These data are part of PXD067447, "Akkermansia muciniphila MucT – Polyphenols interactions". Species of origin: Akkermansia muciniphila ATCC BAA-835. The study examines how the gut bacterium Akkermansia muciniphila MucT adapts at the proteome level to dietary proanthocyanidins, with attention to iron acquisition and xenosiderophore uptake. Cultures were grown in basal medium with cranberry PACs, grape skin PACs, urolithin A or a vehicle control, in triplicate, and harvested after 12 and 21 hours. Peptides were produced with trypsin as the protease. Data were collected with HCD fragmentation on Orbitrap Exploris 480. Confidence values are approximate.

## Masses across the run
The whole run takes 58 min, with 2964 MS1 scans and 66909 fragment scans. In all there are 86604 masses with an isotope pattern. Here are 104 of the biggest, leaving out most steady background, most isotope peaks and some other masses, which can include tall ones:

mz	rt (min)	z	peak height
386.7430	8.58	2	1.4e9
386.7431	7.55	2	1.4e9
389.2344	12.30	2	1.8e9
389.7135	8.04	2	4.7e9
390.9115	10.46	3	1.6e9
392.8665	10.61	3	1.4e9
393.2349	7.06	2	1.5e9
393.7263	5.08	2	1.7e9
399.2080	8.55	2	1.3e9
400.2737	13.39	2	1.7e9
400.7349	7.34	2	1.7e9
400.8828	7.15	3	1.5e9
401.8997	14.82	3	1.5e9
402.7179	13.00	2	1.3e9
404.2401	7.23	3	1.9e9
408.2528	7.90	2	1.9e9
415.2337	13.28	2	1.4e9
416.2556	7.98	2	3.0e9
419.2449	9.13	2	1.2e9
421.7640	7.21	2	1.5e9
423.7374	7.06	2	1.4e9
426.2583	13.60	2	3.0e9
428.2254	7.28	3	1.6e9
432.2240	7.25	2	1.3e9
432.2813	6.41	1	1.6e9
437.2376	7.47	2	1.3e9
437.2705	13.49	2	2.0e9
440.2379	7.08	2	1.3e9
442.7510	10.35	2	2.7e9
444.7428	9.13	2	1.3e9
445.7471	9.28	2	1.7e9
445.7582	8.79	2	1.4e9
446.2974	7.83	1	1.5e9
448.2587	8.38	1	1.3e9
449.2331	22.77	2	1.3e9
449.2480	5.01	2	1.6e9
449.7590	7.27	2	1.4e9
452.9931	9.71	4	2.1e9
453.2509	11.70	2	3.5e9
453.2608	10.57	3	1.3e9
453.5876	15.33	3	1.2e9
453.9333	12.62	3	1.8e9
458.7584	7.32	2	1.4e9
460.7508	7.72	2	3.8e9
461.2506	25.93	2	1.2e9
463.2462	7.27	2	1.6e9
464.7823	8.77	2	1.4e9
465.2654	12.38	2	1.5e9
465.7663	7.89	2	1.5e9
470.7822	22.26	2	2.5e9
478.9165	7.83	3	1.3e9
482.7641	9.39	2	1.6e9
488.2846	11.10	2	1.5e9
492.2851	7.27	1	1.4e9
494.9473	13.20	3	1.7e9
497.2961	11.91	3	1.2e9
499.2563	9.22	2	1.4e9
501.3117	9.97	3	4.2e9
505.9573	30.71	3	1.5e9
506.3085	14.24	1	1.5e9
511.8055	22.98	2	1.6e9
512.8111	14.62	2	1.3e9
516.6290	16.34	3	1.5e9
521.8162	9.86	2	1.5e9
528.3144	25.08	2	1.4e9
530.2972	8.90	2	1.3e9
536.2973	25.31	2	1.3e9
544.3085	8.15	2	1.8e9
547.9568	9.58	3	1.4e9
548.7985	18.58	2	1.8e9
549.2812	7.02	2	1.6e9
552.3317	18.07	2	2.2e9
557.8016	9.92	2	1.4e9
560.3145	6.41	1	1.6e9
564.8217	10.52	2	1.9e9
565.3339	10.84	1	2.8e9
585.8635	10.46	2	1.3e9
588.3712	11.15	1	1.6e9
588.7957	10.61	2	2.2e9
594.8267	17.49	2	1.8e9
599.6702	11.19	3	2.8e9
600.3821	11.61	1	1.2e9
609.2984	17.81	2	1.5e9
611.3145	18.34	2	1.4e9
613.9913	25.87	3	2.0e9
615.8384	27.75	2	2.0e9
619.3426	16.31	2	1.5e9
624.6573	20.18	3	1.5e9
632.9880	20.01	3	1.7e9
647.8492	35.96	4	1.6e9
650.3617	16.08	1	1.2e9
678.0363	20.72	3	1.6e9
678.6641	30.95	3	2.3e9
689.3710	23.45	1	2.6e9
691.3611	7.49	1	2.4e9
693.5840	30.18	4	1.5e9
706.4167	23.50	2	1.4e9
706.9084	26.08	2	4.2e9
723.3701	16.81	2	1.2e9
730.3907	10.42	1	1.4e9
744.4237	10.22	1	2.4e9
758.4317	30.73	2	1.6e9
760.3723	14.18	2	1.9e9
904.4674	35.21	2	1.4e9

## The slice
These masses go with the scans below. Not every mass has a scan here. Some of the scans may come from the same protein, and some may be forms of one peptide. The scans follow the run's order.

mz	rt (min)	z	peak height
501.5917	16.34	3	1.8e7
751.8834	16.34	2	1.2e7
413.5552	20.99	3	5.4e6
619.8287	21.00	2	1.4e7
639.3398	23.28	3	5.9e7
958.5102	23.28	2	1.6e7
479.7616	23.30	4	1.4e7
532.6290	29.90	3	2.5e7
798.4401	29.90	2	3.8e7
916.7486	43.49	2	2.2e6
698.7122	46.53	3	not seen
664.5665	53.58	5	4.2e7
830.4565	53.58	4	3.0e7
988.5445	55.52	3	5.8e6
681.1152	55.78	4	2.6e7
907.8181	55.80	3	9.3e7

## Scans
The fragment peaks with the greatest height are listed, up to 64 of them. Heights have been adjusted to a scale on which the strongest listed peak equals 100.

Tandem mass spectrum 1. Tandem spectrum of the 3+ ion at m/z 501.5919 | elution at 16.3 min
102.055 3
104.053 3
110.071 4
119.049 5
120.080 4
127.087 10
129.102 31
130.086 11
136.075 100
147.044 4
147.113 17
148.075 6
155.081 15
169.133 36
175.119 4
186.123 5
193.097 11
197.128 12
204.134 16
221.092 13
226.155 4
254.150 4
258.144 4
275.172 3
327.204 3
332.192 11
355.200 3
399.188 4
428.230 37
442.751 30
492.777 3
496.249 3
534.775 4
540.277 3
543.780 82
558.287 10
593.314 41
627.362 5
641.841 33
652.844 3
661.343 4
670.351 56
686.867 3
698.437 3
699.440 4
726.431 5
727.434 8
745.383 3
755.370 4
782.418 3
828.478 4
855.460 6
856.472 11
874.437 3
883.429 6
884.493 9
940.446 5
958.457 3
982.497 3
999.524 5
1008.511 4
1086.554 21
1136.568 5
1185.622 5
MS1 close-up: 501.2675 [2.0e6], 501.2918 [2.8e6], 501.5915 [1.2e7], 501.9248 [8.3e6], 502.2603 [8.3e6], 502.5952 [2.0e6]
Peptide matches:
#1 YGPVSDGRLPEGAGK, 0.99
Peaks accounted for: 136.075 -> Y immonium | 543.780 -> y11 2+ | 670.351 -> y14 2+ | 593.314 -> y12 2+ | 428.230 -> y13 3+ | 169.133 -> int PV-CO | 641.841 -> y13 2+ | 129.102 -> y1-H2O | 442.751 -> y9 2+ | 1086.554 -> y11 | 147.113 -> y1 | 204.134 -> y2 | 155.081 -> int GP | 221.092 -> b2 | 197.128 -> int PV | 332.192 -> y4 | 193.097 -> a2 | 130.086 -> y1-NH3 | 127.087 -> int GP-CO | 558.287 -> y6 | 884.493 -> y9 | 1185.622 -> y12 | 999.524 -> y10 | 186.123 -> y2-H2O | 661.343 -> y14-H2O 2+ | 399.188 -> int PVSD | 258.144 -> y3-NH3 | 534.775 -> y11-H2O 2+ | 254.150 -> int GPV | 275.172 -> y3 | 540.277 -> y6-H2O | 982.497 -> y10-NH3 | 102.055 -> E immonium

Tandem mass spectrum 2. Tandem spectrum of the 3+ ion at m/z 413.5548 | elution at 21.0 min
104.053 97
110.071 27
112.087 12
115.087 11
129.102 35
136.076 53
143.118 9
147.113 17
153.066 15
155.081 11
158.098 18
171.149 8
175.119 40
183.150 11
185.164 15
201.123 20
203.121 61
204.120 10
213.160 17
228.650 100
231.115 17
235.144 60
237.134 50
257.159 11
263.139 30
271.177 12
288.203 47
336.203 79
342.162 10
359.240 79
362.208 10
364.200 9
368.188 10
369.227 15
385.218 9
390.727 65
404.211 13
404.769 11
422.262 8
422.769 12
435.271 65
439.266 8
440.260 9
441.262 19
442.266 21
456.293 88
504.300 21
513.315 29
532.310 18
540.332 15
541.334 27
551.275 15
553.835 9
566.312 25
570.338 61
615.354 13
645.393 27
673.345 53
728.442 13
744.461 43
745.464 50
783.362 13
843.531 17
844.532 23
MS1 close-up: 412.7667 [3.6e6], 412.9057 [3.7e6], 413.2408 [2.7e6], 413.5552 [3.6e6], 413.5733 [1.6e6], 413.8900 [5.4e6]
Peptide matches:
#1 VHVVMCGGPALR, 0.99
Peaks accounted for: 228.650 -> y4 2+ | 104.053 -> M immonium | 456.293 -> y4 | 359.240 -> y3 | 336.203 -> b3 | 435.271 -> b4 | 570.338 -> y6 | 203.121 -> int VM-CO | 673.345 -> y7 | 237.134 -> b2 | 288.203 -> y2 | 175.119 -> y1 | 513.315 -> y5 | 110.071 -> H immonium | 566.312 -> b5 | 231.115 -> int VM | 783.362 -> b8 | 271.177 -> y2-NH3 | 112.087 -> R-NH3 immonium | 155.081 -> int GP | 257.159 -> y5 2+ | 439.266 -> y4-NH3

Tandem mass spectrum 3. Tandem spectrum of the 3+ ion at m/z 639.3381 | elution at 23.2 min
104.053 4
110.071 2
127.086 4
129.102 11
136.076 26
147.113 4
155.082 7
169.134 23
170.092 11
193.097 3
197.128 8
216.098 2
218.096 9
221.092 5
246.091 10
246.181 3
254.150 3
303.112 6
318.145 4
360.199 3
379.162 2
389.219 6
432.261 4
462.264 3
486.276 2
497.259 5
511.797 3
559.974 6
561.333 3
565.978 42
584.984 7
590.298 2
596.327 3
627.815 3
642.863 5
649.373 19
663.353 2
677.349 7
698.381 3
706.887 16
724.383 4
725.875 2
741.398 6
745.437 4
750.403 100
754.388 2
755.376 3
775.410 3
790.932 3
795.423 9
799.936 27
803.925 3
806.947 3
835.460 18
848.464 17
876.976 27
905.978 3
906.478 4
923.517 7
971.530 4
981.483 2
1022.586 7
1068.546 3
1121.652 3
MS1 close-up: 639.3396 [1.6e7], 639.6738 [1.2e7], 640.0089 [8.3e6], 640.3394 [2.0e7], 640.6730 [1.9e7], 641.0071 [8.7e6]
Relative to scan 1, the neutral mass is about 413.24 Da heavier. The peaks in common include that scan's b2 and y1. Moved by the same mass, divided by the ion's charge: scan 1's y4 to 745.437 (y7 here), y6 to 971.530 (y9 here), y9 2+ to 649.373 (y12 2+ here), y11 2+ to 750.403 (y14 2+ here), y12 2+ to 799.936 (y15 2+ here).
Peptide matches:
#1 YGPVSDGRLPEGAGKWVK, 0.99
Peaks accounted for: 750.403 -> y14 2+ | 565.978 -> y16 3+ | 876.976 -> y17 2+ | 799.936 -> y15 2+ | 136.076 -> Y immonium | 169.134 -> int PV-CO | 649.373 -> y12 2+ | 848.464 -> y16 2+ | 706.887 -> y13 2+ | 129.102 -> y1-H2O | 197.128 -> int PV | 155.082 -> int GP | 584.984 -> y17 3+ | 741.398 -> y14-H2O 2+ | 221.092 -> b2 | 147.113 -> y1 | 127.086 -> int GP-CO | 432.261 -> y3 | 745.437 -> y7 | 318.145 -> b3 | 971.530 -> y9 | 193.097 -> a2 | 246.181 -> y2 | 254.150 -> int GPV | 790.932 -> y15-H2O 2+
Probable co-eluting peptide: NMGLSQYVVKAQVHAGGR (3+), giving 246.091 -> b2 | 303.112 -> b3 | 360.199 -> y4 | 497.259 -> y5 | 596.327 -> y6 | 724.383 -> y7 | 795.423 -> y8 | 923.517 -> y9 | 1022.586 -> y10 | 1121.652 -> y11

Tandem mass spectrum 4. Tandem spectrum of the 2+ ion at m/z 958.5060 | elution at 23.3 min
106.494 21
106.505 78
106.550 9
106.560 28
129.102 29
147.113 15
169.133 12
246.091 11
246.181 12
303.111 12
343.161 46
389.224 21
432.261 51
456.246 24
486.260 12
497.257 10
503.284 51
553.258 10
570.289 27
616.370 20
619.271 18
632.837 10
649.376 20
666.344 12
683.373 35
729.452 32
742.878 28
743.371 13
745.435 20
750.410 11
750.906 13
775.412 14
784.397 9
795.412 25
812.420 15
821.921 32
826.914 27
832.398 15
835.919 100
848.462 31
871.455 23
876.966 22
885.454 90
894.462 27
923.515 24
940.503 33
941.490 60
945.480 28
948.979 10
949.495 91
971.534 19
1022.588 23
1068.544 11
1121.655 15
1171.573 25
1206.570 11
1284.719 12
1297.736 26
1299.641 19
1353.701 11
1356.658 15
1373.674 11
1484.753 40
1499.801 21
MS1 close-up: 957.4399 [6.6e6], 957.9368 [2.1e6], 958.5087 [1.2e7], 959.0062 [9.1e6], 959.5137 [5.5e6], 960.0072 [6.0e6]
The same neutral mass as scan 3, in a different charge state and at about the same time. The peaks in common include that scan's y2, y3, y7, y9, y12 2+, y14 2+, y16 2+ and y17 2+.
Peptide matches:
#1 YGPVSDGRLPEGAGKWVK, 0.99
Peaks accounted for: 835.919 -> b16 2+ | 949.495 -> precursor-H2O 2+ | 885.454 -> b17 2+ | 432.261 -> y3 | 1484.753 -> b15 | 848.462 -> y16 2+ | 129.102 -> y1-H2O | 742.878 -> b15 2+ | 945.480 -> b9 | 826.914 -> b16-H2O 2+ | 1297.736 -> y12 | 1171.573 -> b11 | 876.966 -> y17 2+ | 1499.801 -> y14 | 649.376 -> y12 2+ | 745.435 -> y7 | 971.534 -> y9 | 1299.641 -> b13 | 619.271 -> b6 | 1356.658 -> b14 | 147.113 -> y1 | 832.398 -> b8 | 750.906 -> y14 2+ isotope | 246.181 -> y2 | 750.410 -> y14 2+

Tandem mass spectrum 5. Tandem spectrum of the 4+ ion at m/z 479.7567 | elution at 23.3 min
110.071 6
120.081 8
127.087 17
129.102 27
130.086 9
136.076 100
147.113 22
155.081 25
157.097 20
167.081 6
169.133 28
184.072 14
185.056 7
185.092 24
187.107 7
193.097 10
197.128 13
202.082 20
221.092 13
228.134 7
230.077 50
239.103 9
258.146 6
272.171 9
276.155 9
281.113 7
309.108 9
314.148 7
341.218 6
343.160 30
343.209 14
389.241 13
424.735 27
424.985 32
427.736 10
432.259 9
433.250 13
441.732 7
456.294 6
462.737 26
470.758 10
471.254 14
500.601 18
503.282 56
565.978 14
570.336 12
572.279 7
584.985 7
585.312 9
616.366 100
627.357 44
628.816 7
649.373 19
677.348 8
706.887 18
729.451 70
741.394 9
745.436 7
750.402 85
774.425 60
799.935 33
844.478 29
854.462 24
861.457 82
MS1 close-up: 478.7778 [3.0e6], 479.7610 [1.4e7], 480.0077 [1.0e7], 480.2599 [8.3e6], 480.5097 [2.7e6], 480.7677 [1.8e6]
Same neutral mass as scan 4, at another charge and at about the same time. Recurring here: that scan's y1, y3, y7, y12 2+ and y14 2+.
Peptide matches:
#1 YGPVSDGRLPEGAGKWVK, 0.99
Peaks accounted for: 136.076 -> Y immonium | 750.402 -> y14 2+ | 799.935 -> y15 2+ | 424.985 -> y16 4+ isotope | 424.735 -> y16 4+ | 129.102 -> y1-H2O | 147.113 -> y1 | 649.373 -> y12 2+ | 500.601 -> y14 3+ | 706.887 -> y13 2+ | 565.978 -> y16 3+ | 221.092 -> b2 | 433.250 -> y12 3+ | 193.097 -> a2 | 130.086 -> y1-NH3 | 272.171 -> y4-NH3 2+ | 741.394 -> y14-H2O 2+ | 432.259 -> y3 | 745.436 -> y7 | 584.985 -> y17 3+

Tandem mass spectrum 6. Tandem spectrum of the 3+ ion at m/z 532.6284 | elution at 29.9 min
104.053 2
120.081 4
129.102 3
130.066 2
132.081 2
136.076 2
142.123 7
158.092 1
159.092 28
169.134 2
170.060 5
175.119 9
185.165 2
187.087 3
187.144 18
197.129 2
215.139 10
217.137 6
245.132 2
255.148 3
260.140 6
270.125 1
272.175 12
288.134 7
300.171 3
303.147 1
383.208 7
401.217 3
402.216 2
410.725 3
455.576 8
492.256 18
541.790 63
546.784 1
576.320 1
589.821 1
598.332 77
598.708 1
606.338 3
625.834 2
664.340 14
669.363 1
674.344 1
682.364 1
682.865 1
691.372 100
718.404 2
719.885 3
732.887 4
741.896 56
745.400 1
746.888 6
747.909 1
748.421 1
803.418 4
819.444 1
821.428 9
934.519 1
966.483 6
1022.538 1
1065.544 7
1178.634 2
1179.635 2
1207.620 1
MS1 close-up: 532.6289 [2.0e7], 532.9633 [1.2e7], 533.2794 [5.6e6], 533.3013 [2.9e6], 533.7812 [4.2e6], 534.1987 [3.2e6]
Peptide matches:
#1 ITWIVYRPGYATR, 0.99
Peaks accounted for: 691.372 -> y11 2+ | 598.332 -> y10 2+ | 541.790 -> y9 2+ | 741.896 -> y12 2+ | 159.092 -> W immonium | 187.144 -> a2 | 492.256 -> y8 2+ | 664.340 -> y6 | 272.175 -> int WI-CO | 215.139 -> b2 | 175.119 -> y1 | 1065.544 -> y9-NH3 | 288.134 -> int TW | 383.208 -> b3-H2O | 966.483 -> y8-NH3 | 260.140 -> int TW-CO | 732.887 -> y12-H2O 2+ | 803.418 -> y7-NH3 | 401.217 -> b3 | 300.171 -> int WI | 410.725 -> y7 2+ | 136.076 -> Y immonium | 1179.635 -> y10-NH3 isotope | 402.216 -> y7-NH3 2+ | 197.129 -> b2-H2O | 1178.634 -> y10-NH3 | 682.865 -> y11-NH3 2+ | 270.125 -> int TW-H2O | 589.821 -> y10-NH3 2+ | 158.092 -> y1-NH3 | 682.364 -> y11-H2O 2+

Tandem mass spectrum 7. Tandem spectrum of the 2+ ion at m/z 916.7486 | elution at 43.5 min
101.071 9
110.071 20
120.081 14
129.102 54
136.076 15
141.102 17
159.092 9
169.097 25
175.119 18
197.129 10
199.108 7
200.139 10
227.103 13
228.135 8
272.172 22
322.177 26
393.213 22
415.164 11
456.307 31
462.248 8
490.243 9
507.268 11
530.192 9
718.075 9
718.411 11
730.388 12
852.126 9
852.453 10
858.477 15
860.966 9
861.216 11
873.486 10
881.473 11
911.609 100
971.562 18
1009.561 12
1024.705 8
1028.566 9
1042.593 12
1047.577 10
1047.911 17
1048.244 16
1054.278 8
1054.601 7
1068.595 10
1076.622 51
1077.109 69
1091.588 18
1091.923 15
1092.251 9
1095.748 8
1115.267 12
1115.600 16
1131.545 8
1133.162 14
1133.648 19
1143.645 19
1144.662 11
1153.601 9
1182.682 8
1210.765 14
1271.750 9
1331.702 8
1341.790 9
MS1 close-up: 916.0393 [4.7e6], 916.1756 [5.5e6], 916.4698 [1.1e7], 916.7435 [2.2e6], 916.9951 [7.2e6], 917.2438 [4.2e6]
Peptide matches: no peptide assigned

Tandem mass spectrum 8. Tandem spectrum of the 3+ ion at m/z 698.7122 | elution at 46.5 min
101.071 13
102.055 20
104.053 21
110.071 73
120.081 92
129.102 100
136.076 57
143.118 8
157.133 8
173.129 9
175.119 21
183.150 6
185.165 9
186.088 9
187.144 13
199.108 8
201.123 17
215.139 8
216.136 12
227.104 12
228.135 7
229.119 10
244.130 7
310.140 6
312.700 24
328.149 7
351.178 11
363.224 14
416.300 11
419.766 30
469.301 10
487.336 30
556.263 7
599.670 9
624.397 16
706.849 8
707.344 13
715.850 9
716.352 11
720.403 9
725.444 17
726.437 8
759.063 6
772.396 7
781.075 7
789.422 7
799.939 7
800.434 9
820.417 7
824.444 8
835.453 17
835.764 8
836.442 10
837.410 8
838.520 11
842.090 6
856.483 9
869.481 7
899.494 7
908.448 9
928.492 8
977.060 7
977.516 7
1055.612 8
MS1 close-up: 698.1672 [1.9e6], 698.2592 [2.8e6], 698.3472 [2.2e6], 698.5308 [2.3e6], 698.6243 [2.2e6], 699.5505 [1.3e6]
Peptide matches: no peptide assigned

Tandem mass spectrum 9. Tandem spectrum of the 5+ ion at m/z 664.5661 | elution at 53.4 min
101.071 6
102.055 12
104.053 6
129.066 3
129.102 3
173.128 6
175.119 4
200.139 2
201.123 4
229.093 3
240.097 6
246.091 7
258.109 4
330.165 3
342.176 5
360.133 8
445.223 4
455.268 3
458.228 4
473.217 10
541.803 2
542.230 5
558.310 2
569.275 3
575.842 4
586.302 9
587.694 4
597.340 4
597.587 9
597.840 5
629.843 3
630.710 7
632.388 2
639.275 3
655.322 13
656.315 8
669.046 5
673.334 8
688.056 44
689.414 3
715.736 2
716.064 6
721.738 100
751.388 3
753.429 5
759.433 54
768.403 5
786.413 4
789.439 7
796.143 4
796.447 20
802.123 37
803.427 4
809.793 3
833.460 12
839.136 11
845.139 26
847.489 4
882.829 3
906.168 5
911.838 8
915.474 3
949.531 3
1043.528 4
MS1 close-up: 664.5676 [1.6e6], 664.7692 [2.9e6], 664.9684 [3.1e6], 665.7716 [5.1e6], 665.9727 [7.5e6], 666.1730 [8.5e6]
Peptide matches:
#1 MNNLLSIEQLTGDEIRDLLALGHRLKAER, 0.99
Peaks accounted for: 721.738 -> y19 3+ | 759.433 -> y20 3+ | 688.056 -> y18 3+ | 802.123 -> y21 3+ | 845.139 -> y22 3+ | 655.322 -> b6-H2O | 102.055 -> E immonium | 473.217 -> b4 | 586.302 -> b5 | 673.334 -> b6 | 656.315 -> b6-NH3 | 911.838 -> y24 3+ | 360.133 -> b3 | 630.710 -> y16 3+ | 246.091 -> b2 | 240.097 -> int EQ-H2O | 101.071 -> Q immonium | 104.053 -> M immonium | 173.128 -> int LS-CO | 768.403 -> b7-H2O | 669.046 -> y17 3+ | 342.176 -> int NNL | 458.228 -> int SIEQ | 258.109 -> int EQ | 1043.528 -> b9 | 175.119 -> y1 | 786.413 -> b7 | 575.842 -> y10 2+ | 445.223 -> a4 | 587.694 -> y15 3+ | 201.123 -> int LS | 229.093 -> int NN | 949.531 -> y25 3+ | 882.829 -> y23 3+ | 569.275 -> b5-NH3 | 455.268 -> y7 2+ | 330.165 -> int SIE | 632.388 -> y11 2+ | 558.310 -> a5 | 200.139 -> int KA

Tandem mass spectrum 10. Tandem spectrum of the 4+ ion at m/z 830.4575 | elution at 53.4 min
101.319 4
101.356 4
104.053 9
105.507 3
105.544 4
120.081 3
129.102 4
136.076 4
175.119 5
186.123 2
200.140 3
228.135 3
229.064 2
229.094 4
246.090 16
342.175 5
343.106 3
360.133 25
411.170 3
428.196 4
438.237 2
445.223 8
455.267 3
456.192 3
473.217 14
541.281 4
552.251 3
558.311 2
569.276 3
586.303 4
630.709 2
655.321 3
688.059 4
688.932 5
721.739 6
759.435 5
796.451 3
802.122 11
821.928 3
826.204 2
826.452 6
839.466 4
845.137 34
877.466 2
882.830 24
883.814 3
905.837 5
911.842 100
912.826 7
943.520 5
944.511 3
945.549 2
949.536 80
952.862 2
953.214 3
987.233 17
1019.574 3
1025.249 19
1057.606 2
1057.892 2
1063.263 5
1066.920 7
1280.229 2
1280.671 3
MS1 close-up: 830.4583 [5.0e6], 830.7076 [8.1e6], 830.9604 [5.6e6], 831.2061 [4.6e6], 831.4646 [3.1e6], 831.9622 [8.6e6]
Same neutral mass as scan 9, at another charge and at about the same time. Shared peaks include scan 9's y18 3+, y19 3+, y20 3+, y21 3+, y22 3+, y23 3+, y24 3+ and y25 3+.
Peptide matches:
#1 MNNLLSIEQLTGDEIRDLLALGHRLKAER, 0.99
Peaks accounted for: 911.842 -> y24 3+ | 949.536 -> y25 3+ | 845.137 -> y22 3+ | 360.133 -> b3 | 882.830 -> y23 3+ | 1025.249 -> y27 3+ | 987.233 -> y26 3+ | 246.090 -> b2 | 473.217 -> b4 | 802.122 -> y21 3+ | 104.053 -> M immonium | 445.223 -> a4 | 826.452 -> precursor-NH3 4+ isotope | 721.739 -> y19 3+ | 759.435 -> y20 3+ | 1063.263 -> y28 3+ | 175.119 -> y1 | 688.932 -> y12 2+ | 688.059 -> y18 3+ | 586.303 -> b5 | 229.094 -> int NN | 343.106 -> b3-NH3 | 569.276 -> b5-NH3 | 200.140 -> int KA | 456.192 -> b4-NH3 | 455.267 -> y7 2+ | 655.321 -> b6-H2O | 228.135 -> int NL | 630.709 -> y16 3+ | 826.204 -> precursor-NH3 4+ | 558.311 -> a5 | 229.064 -> b2-NH3 | 945.549 -> y16 2+

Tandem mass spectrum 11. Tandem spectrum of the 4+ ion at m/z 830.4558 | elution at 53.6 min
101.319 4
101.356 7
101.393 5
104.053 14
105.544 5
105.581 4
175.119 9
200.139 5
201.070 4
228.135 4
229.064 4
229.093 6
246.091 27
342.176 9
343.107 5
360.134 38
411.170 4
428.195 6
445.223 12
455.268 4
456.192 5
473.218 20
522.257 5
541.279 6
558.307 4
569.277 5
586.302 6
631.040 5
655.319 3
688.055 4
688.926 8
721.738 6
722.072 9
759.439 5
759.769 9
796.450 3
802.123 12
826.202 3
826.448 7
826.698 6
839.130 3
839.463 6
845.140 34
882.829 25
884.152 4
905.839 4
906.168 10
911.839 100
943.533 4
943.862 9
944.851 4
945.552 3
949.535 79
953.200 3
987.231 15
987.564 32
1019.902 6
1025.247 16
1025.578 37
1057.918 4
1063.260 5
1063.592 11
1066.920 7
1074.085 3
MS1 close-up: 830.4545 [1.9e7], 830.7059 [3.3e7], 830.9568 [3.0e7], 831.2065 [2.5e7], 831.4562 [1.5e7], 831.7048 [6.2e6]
The same neutral mass as scan 9, in a different charge state and at about the same time. Recurring here: scan 9's y18 3+, y19 3+, y20 3+, y21 3+, y22 3+, y23 3+, y24 3+ and y25 3+.
Peptide matches:
#1 MNNLLSIEQLTGDEIRDLLALGHRLKAER, 0.99
Peaks accounted for: 911.839 -> y24 3+ | 949.535 -> y25 3+ | 360.134 -> b3 | 1025.578 -> y27 3+ isotope | 845.140 -> y22 3+ | 987.564 -> y26 3+ isotope | 246.091 -> b2 | 882.829 -> y23 3+ | 473.218 -> b4 | 1025.247 -> y27 3+ | 987.231 -> y26 3+ | 104.053 -> M immonium | 445.223 -> a4 | 802.123 -> y21 3+ | 1063.592 -> y28 3+ isotope | 175.119 -> y1 | 722.072 -> y19 3+ isotope | 342.176 -> int NNL | 759.769 -> y20 3+ isotope | 688.926 -> y12 2+ | 826.448 -> precursor-NH3 4+ isotope | 229.093 -> int NN | 586.302 -> b5 | 826.698 -> precursor-NH3 4+ 2nd isotope | 721.738 -> y19 3+ | 343.107 -> b3-NH3 | 759.439 -> y20 3+ | 456.192 -> b4-NH3 | 200.139 -> int KA | 569.277 -> b5-NH3 | 1063.260 -> y28 3+ | 688.055 -> y18 3+ | 455.268 -> y7 2+ | 558.307 -> a5 | 229.064 -> b2-NH3 | 228.135 -> int NL | 826.202 -> precursor-NH3 4+ | 655.319 -> b6-H2O | 945.552 -> y16 2+

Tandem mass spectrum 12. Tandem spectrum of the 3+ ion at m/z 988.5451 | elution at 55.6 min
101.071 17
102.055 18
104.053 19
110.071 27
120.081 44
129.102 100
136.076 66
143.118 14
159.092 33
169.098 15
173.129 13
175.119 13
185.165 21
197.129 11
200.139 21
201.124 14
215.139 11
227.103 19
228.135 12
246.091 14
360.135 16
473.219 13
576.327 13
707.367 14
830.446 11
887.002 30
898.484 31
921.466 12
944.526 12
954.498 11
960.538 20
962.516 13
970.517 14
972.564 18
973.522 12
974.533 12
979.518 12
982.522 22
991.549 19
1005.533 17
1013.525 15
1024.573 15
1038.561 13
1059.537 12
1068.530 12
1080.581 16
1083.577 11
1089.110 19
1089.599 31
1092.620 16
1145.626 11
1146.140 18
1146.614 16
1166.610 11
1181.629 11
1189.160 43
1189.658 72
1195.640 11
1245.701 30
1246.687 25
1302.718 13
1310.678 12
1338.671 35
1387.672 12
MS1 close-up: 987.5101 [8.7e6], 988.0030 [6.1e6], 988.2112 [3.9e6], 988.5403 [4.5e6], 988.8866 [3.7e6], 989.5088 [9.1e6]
Peptide matches:
#1 MNNLLSIEQLTGDEIRDLLALGHRLK selected as M+1, 0.90
Peaks accounted for: 129.102 -> y1-H2O | 1189.658 -> y21 2+ isotope | 1189.160 -> y21 2+ | 1245.701 -> y22 2+ | 110.071 -> H immonium | 982.522 -> precursor-NH3 3+ | 200.139 -> y3-NH3 2+ | 960.538 -> y17 2+ | 104.053 -> M immonium | 1089.110 -> y19 2+ | 102.055 -> E immonium | 101.071 -> Q immonium | 360.135 -> b3 | 1080.581 -> y19-NH3 2+ | 1024.573 -> y18 2+ | 246.091 -> b2 | 473.219 -> b4 | 944.526 -> y25 3+ | 1145.626 -> y20 2+

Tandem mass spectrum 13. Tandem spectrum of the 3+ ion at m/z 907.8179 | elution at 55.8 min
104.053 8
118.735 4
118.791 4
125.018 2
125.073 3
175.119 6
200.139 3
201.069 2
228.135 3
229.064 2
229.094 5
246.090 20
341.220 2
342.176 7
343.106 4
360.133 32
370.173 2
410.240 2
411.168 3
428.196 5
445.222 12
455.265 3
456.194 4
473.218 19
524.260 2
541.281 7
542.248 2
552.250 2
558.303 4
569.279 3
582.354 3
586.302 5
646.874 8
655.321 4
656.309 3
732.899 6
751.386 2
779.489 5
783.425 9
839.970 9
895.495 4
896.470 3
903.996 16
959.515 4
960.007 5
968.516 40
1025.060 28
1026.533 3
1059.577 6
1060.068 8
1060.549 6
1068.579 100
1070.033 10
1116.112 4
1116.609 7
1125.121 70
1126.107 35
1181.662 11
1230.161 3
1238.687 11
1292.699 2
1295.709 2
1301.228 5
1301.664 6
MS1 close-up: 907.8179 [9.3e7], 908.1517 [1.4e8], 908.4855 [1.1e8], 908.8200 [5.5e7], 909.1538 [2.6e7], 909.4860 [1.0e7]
Compared with scan 11, the neutral mass is about 597.36 Da lighter. Recurring here: that scan's b2, b3, b4, b5 and y1. Moved by the same mass, divided by the ion's charge: scan 11's y16 2+ to 646.874 (y11 2+ here).
Peptide matches:
#1 MNNLLSIEQLTGDEIRDLLALGHR, 0.99
Peaks accounted for: 1068.579 -> y19 2+ | 1125.121 -> y20 2+ | 968.516 -> y17 2+ | 360.133 -> b3 | 1025.060 -> y18 2+ | 246.090 -> b2 | 473.218 -> b4 | 903.996 -> y16 2+ | 445.222 -> a4 | 1181.662 -> y21 2+ | 1238.687 -> y22 2+ | 839.970 -> y15 2+ | 783.425 -> y14 2+ | 1060.068 -> y19-NH3 2+ | 646.874 -> y11 2+ | 104.053 -> M immonium | 1116.609 -> y20-NH3 2+ | 342.176 -> int NNL | 732.899 -> y13 2+ | 175.119 -> y1 | 1059.577 -> y19-H2O 2+ | 960.007 -> y17-NH3 2+ | 229.094 -> int NN | 586.302 -> b5 | 779.489 -> y7 | 655.321 -> b6-H2O | 343.106 -> b3-NH3 | 959.515 -> y17-H2O 2+ | 1116.112 -> y20-H2O 2+ | 456.194 -> b4-NH3 | 582.354 -> y10 2+ | 1230.161 -> y22-NH3 2+ | 656.309 -> b6-NH3 | 455.265 -> int NNLL | 200.139 -> int NL-CO | 228.135 -> int NL | 569.279 -> b5-NH3 | 1295.709 -> y23 2+ | 229.064 -> b2-NH3 | 341.220 -> int NLL

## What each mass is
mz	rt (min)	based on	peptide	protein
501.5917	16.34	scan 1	YGPVSDGRLPEGAGK	Uncharacterized protein (B2URK7)
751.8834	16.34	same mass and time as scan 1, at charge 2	YGPVSDGRLPEGAGK	Uncharacterized protein (B2URK7)
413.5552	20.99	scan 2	VHVVMCGGPALR	Uncharacterized protein (B2URK7)
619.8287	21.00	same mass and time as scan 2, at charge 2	VHVVMCGGPALR	Uncharacterized protein (B2URK7)
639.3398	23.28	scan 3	YGPVSDGRLPEGAGKWVK	Uncharacterized protein (B2URK7)
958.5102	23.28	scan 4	YGPVSDGRLPEGAGKWVK	Uncharacterized protein (B2URK7)
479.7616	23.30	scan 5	YGPVSDGRLPEGAGKWVK	Uncharacterized protein (B2URK7)
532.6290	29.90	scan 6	ITWIVYRPGYATR	Uncharacterized protein (B2URK7)
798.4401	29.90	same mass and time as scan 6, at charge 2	ITWIVYRPGYATR	Uncharacterized protein (B2URK7)
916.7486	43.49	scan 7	unassigned	-
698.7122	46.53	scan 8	unassigned	-
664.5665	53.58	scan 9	MNNLLSIEQLTGDEIRDLLALGHRLKAER	arcB
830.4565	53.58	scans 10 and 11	MNNLLSIEQLTGDEIRDLLALGHRLKAER	arcB
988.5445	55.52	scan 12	MNNLLSIEQLTGDEIRDLLALGHRLK selected as M+1	arcB
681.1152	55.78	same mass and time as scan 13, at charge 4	MNNLLSIEQLTGDEIRDLLALGHR	arcB
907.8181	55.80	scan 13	MNNLLSIEQLTGDEIRDLLALGHR	arcB

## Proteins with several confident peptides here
- Scans 1, 2, 3, 4, 5 and 6: 4 peptides of Uncharacterized protein (Amuc_1267, B2URK7). These scans cover residues 22-33, 72-84 and 212-229 of its 229 residues.
- Scans 9, 10, 11, 12 and 13: 3 peptides of Ornithine carbamoyltransferase (arcB, B2UML6). These scans cover residues 1-29 of its 305 residues.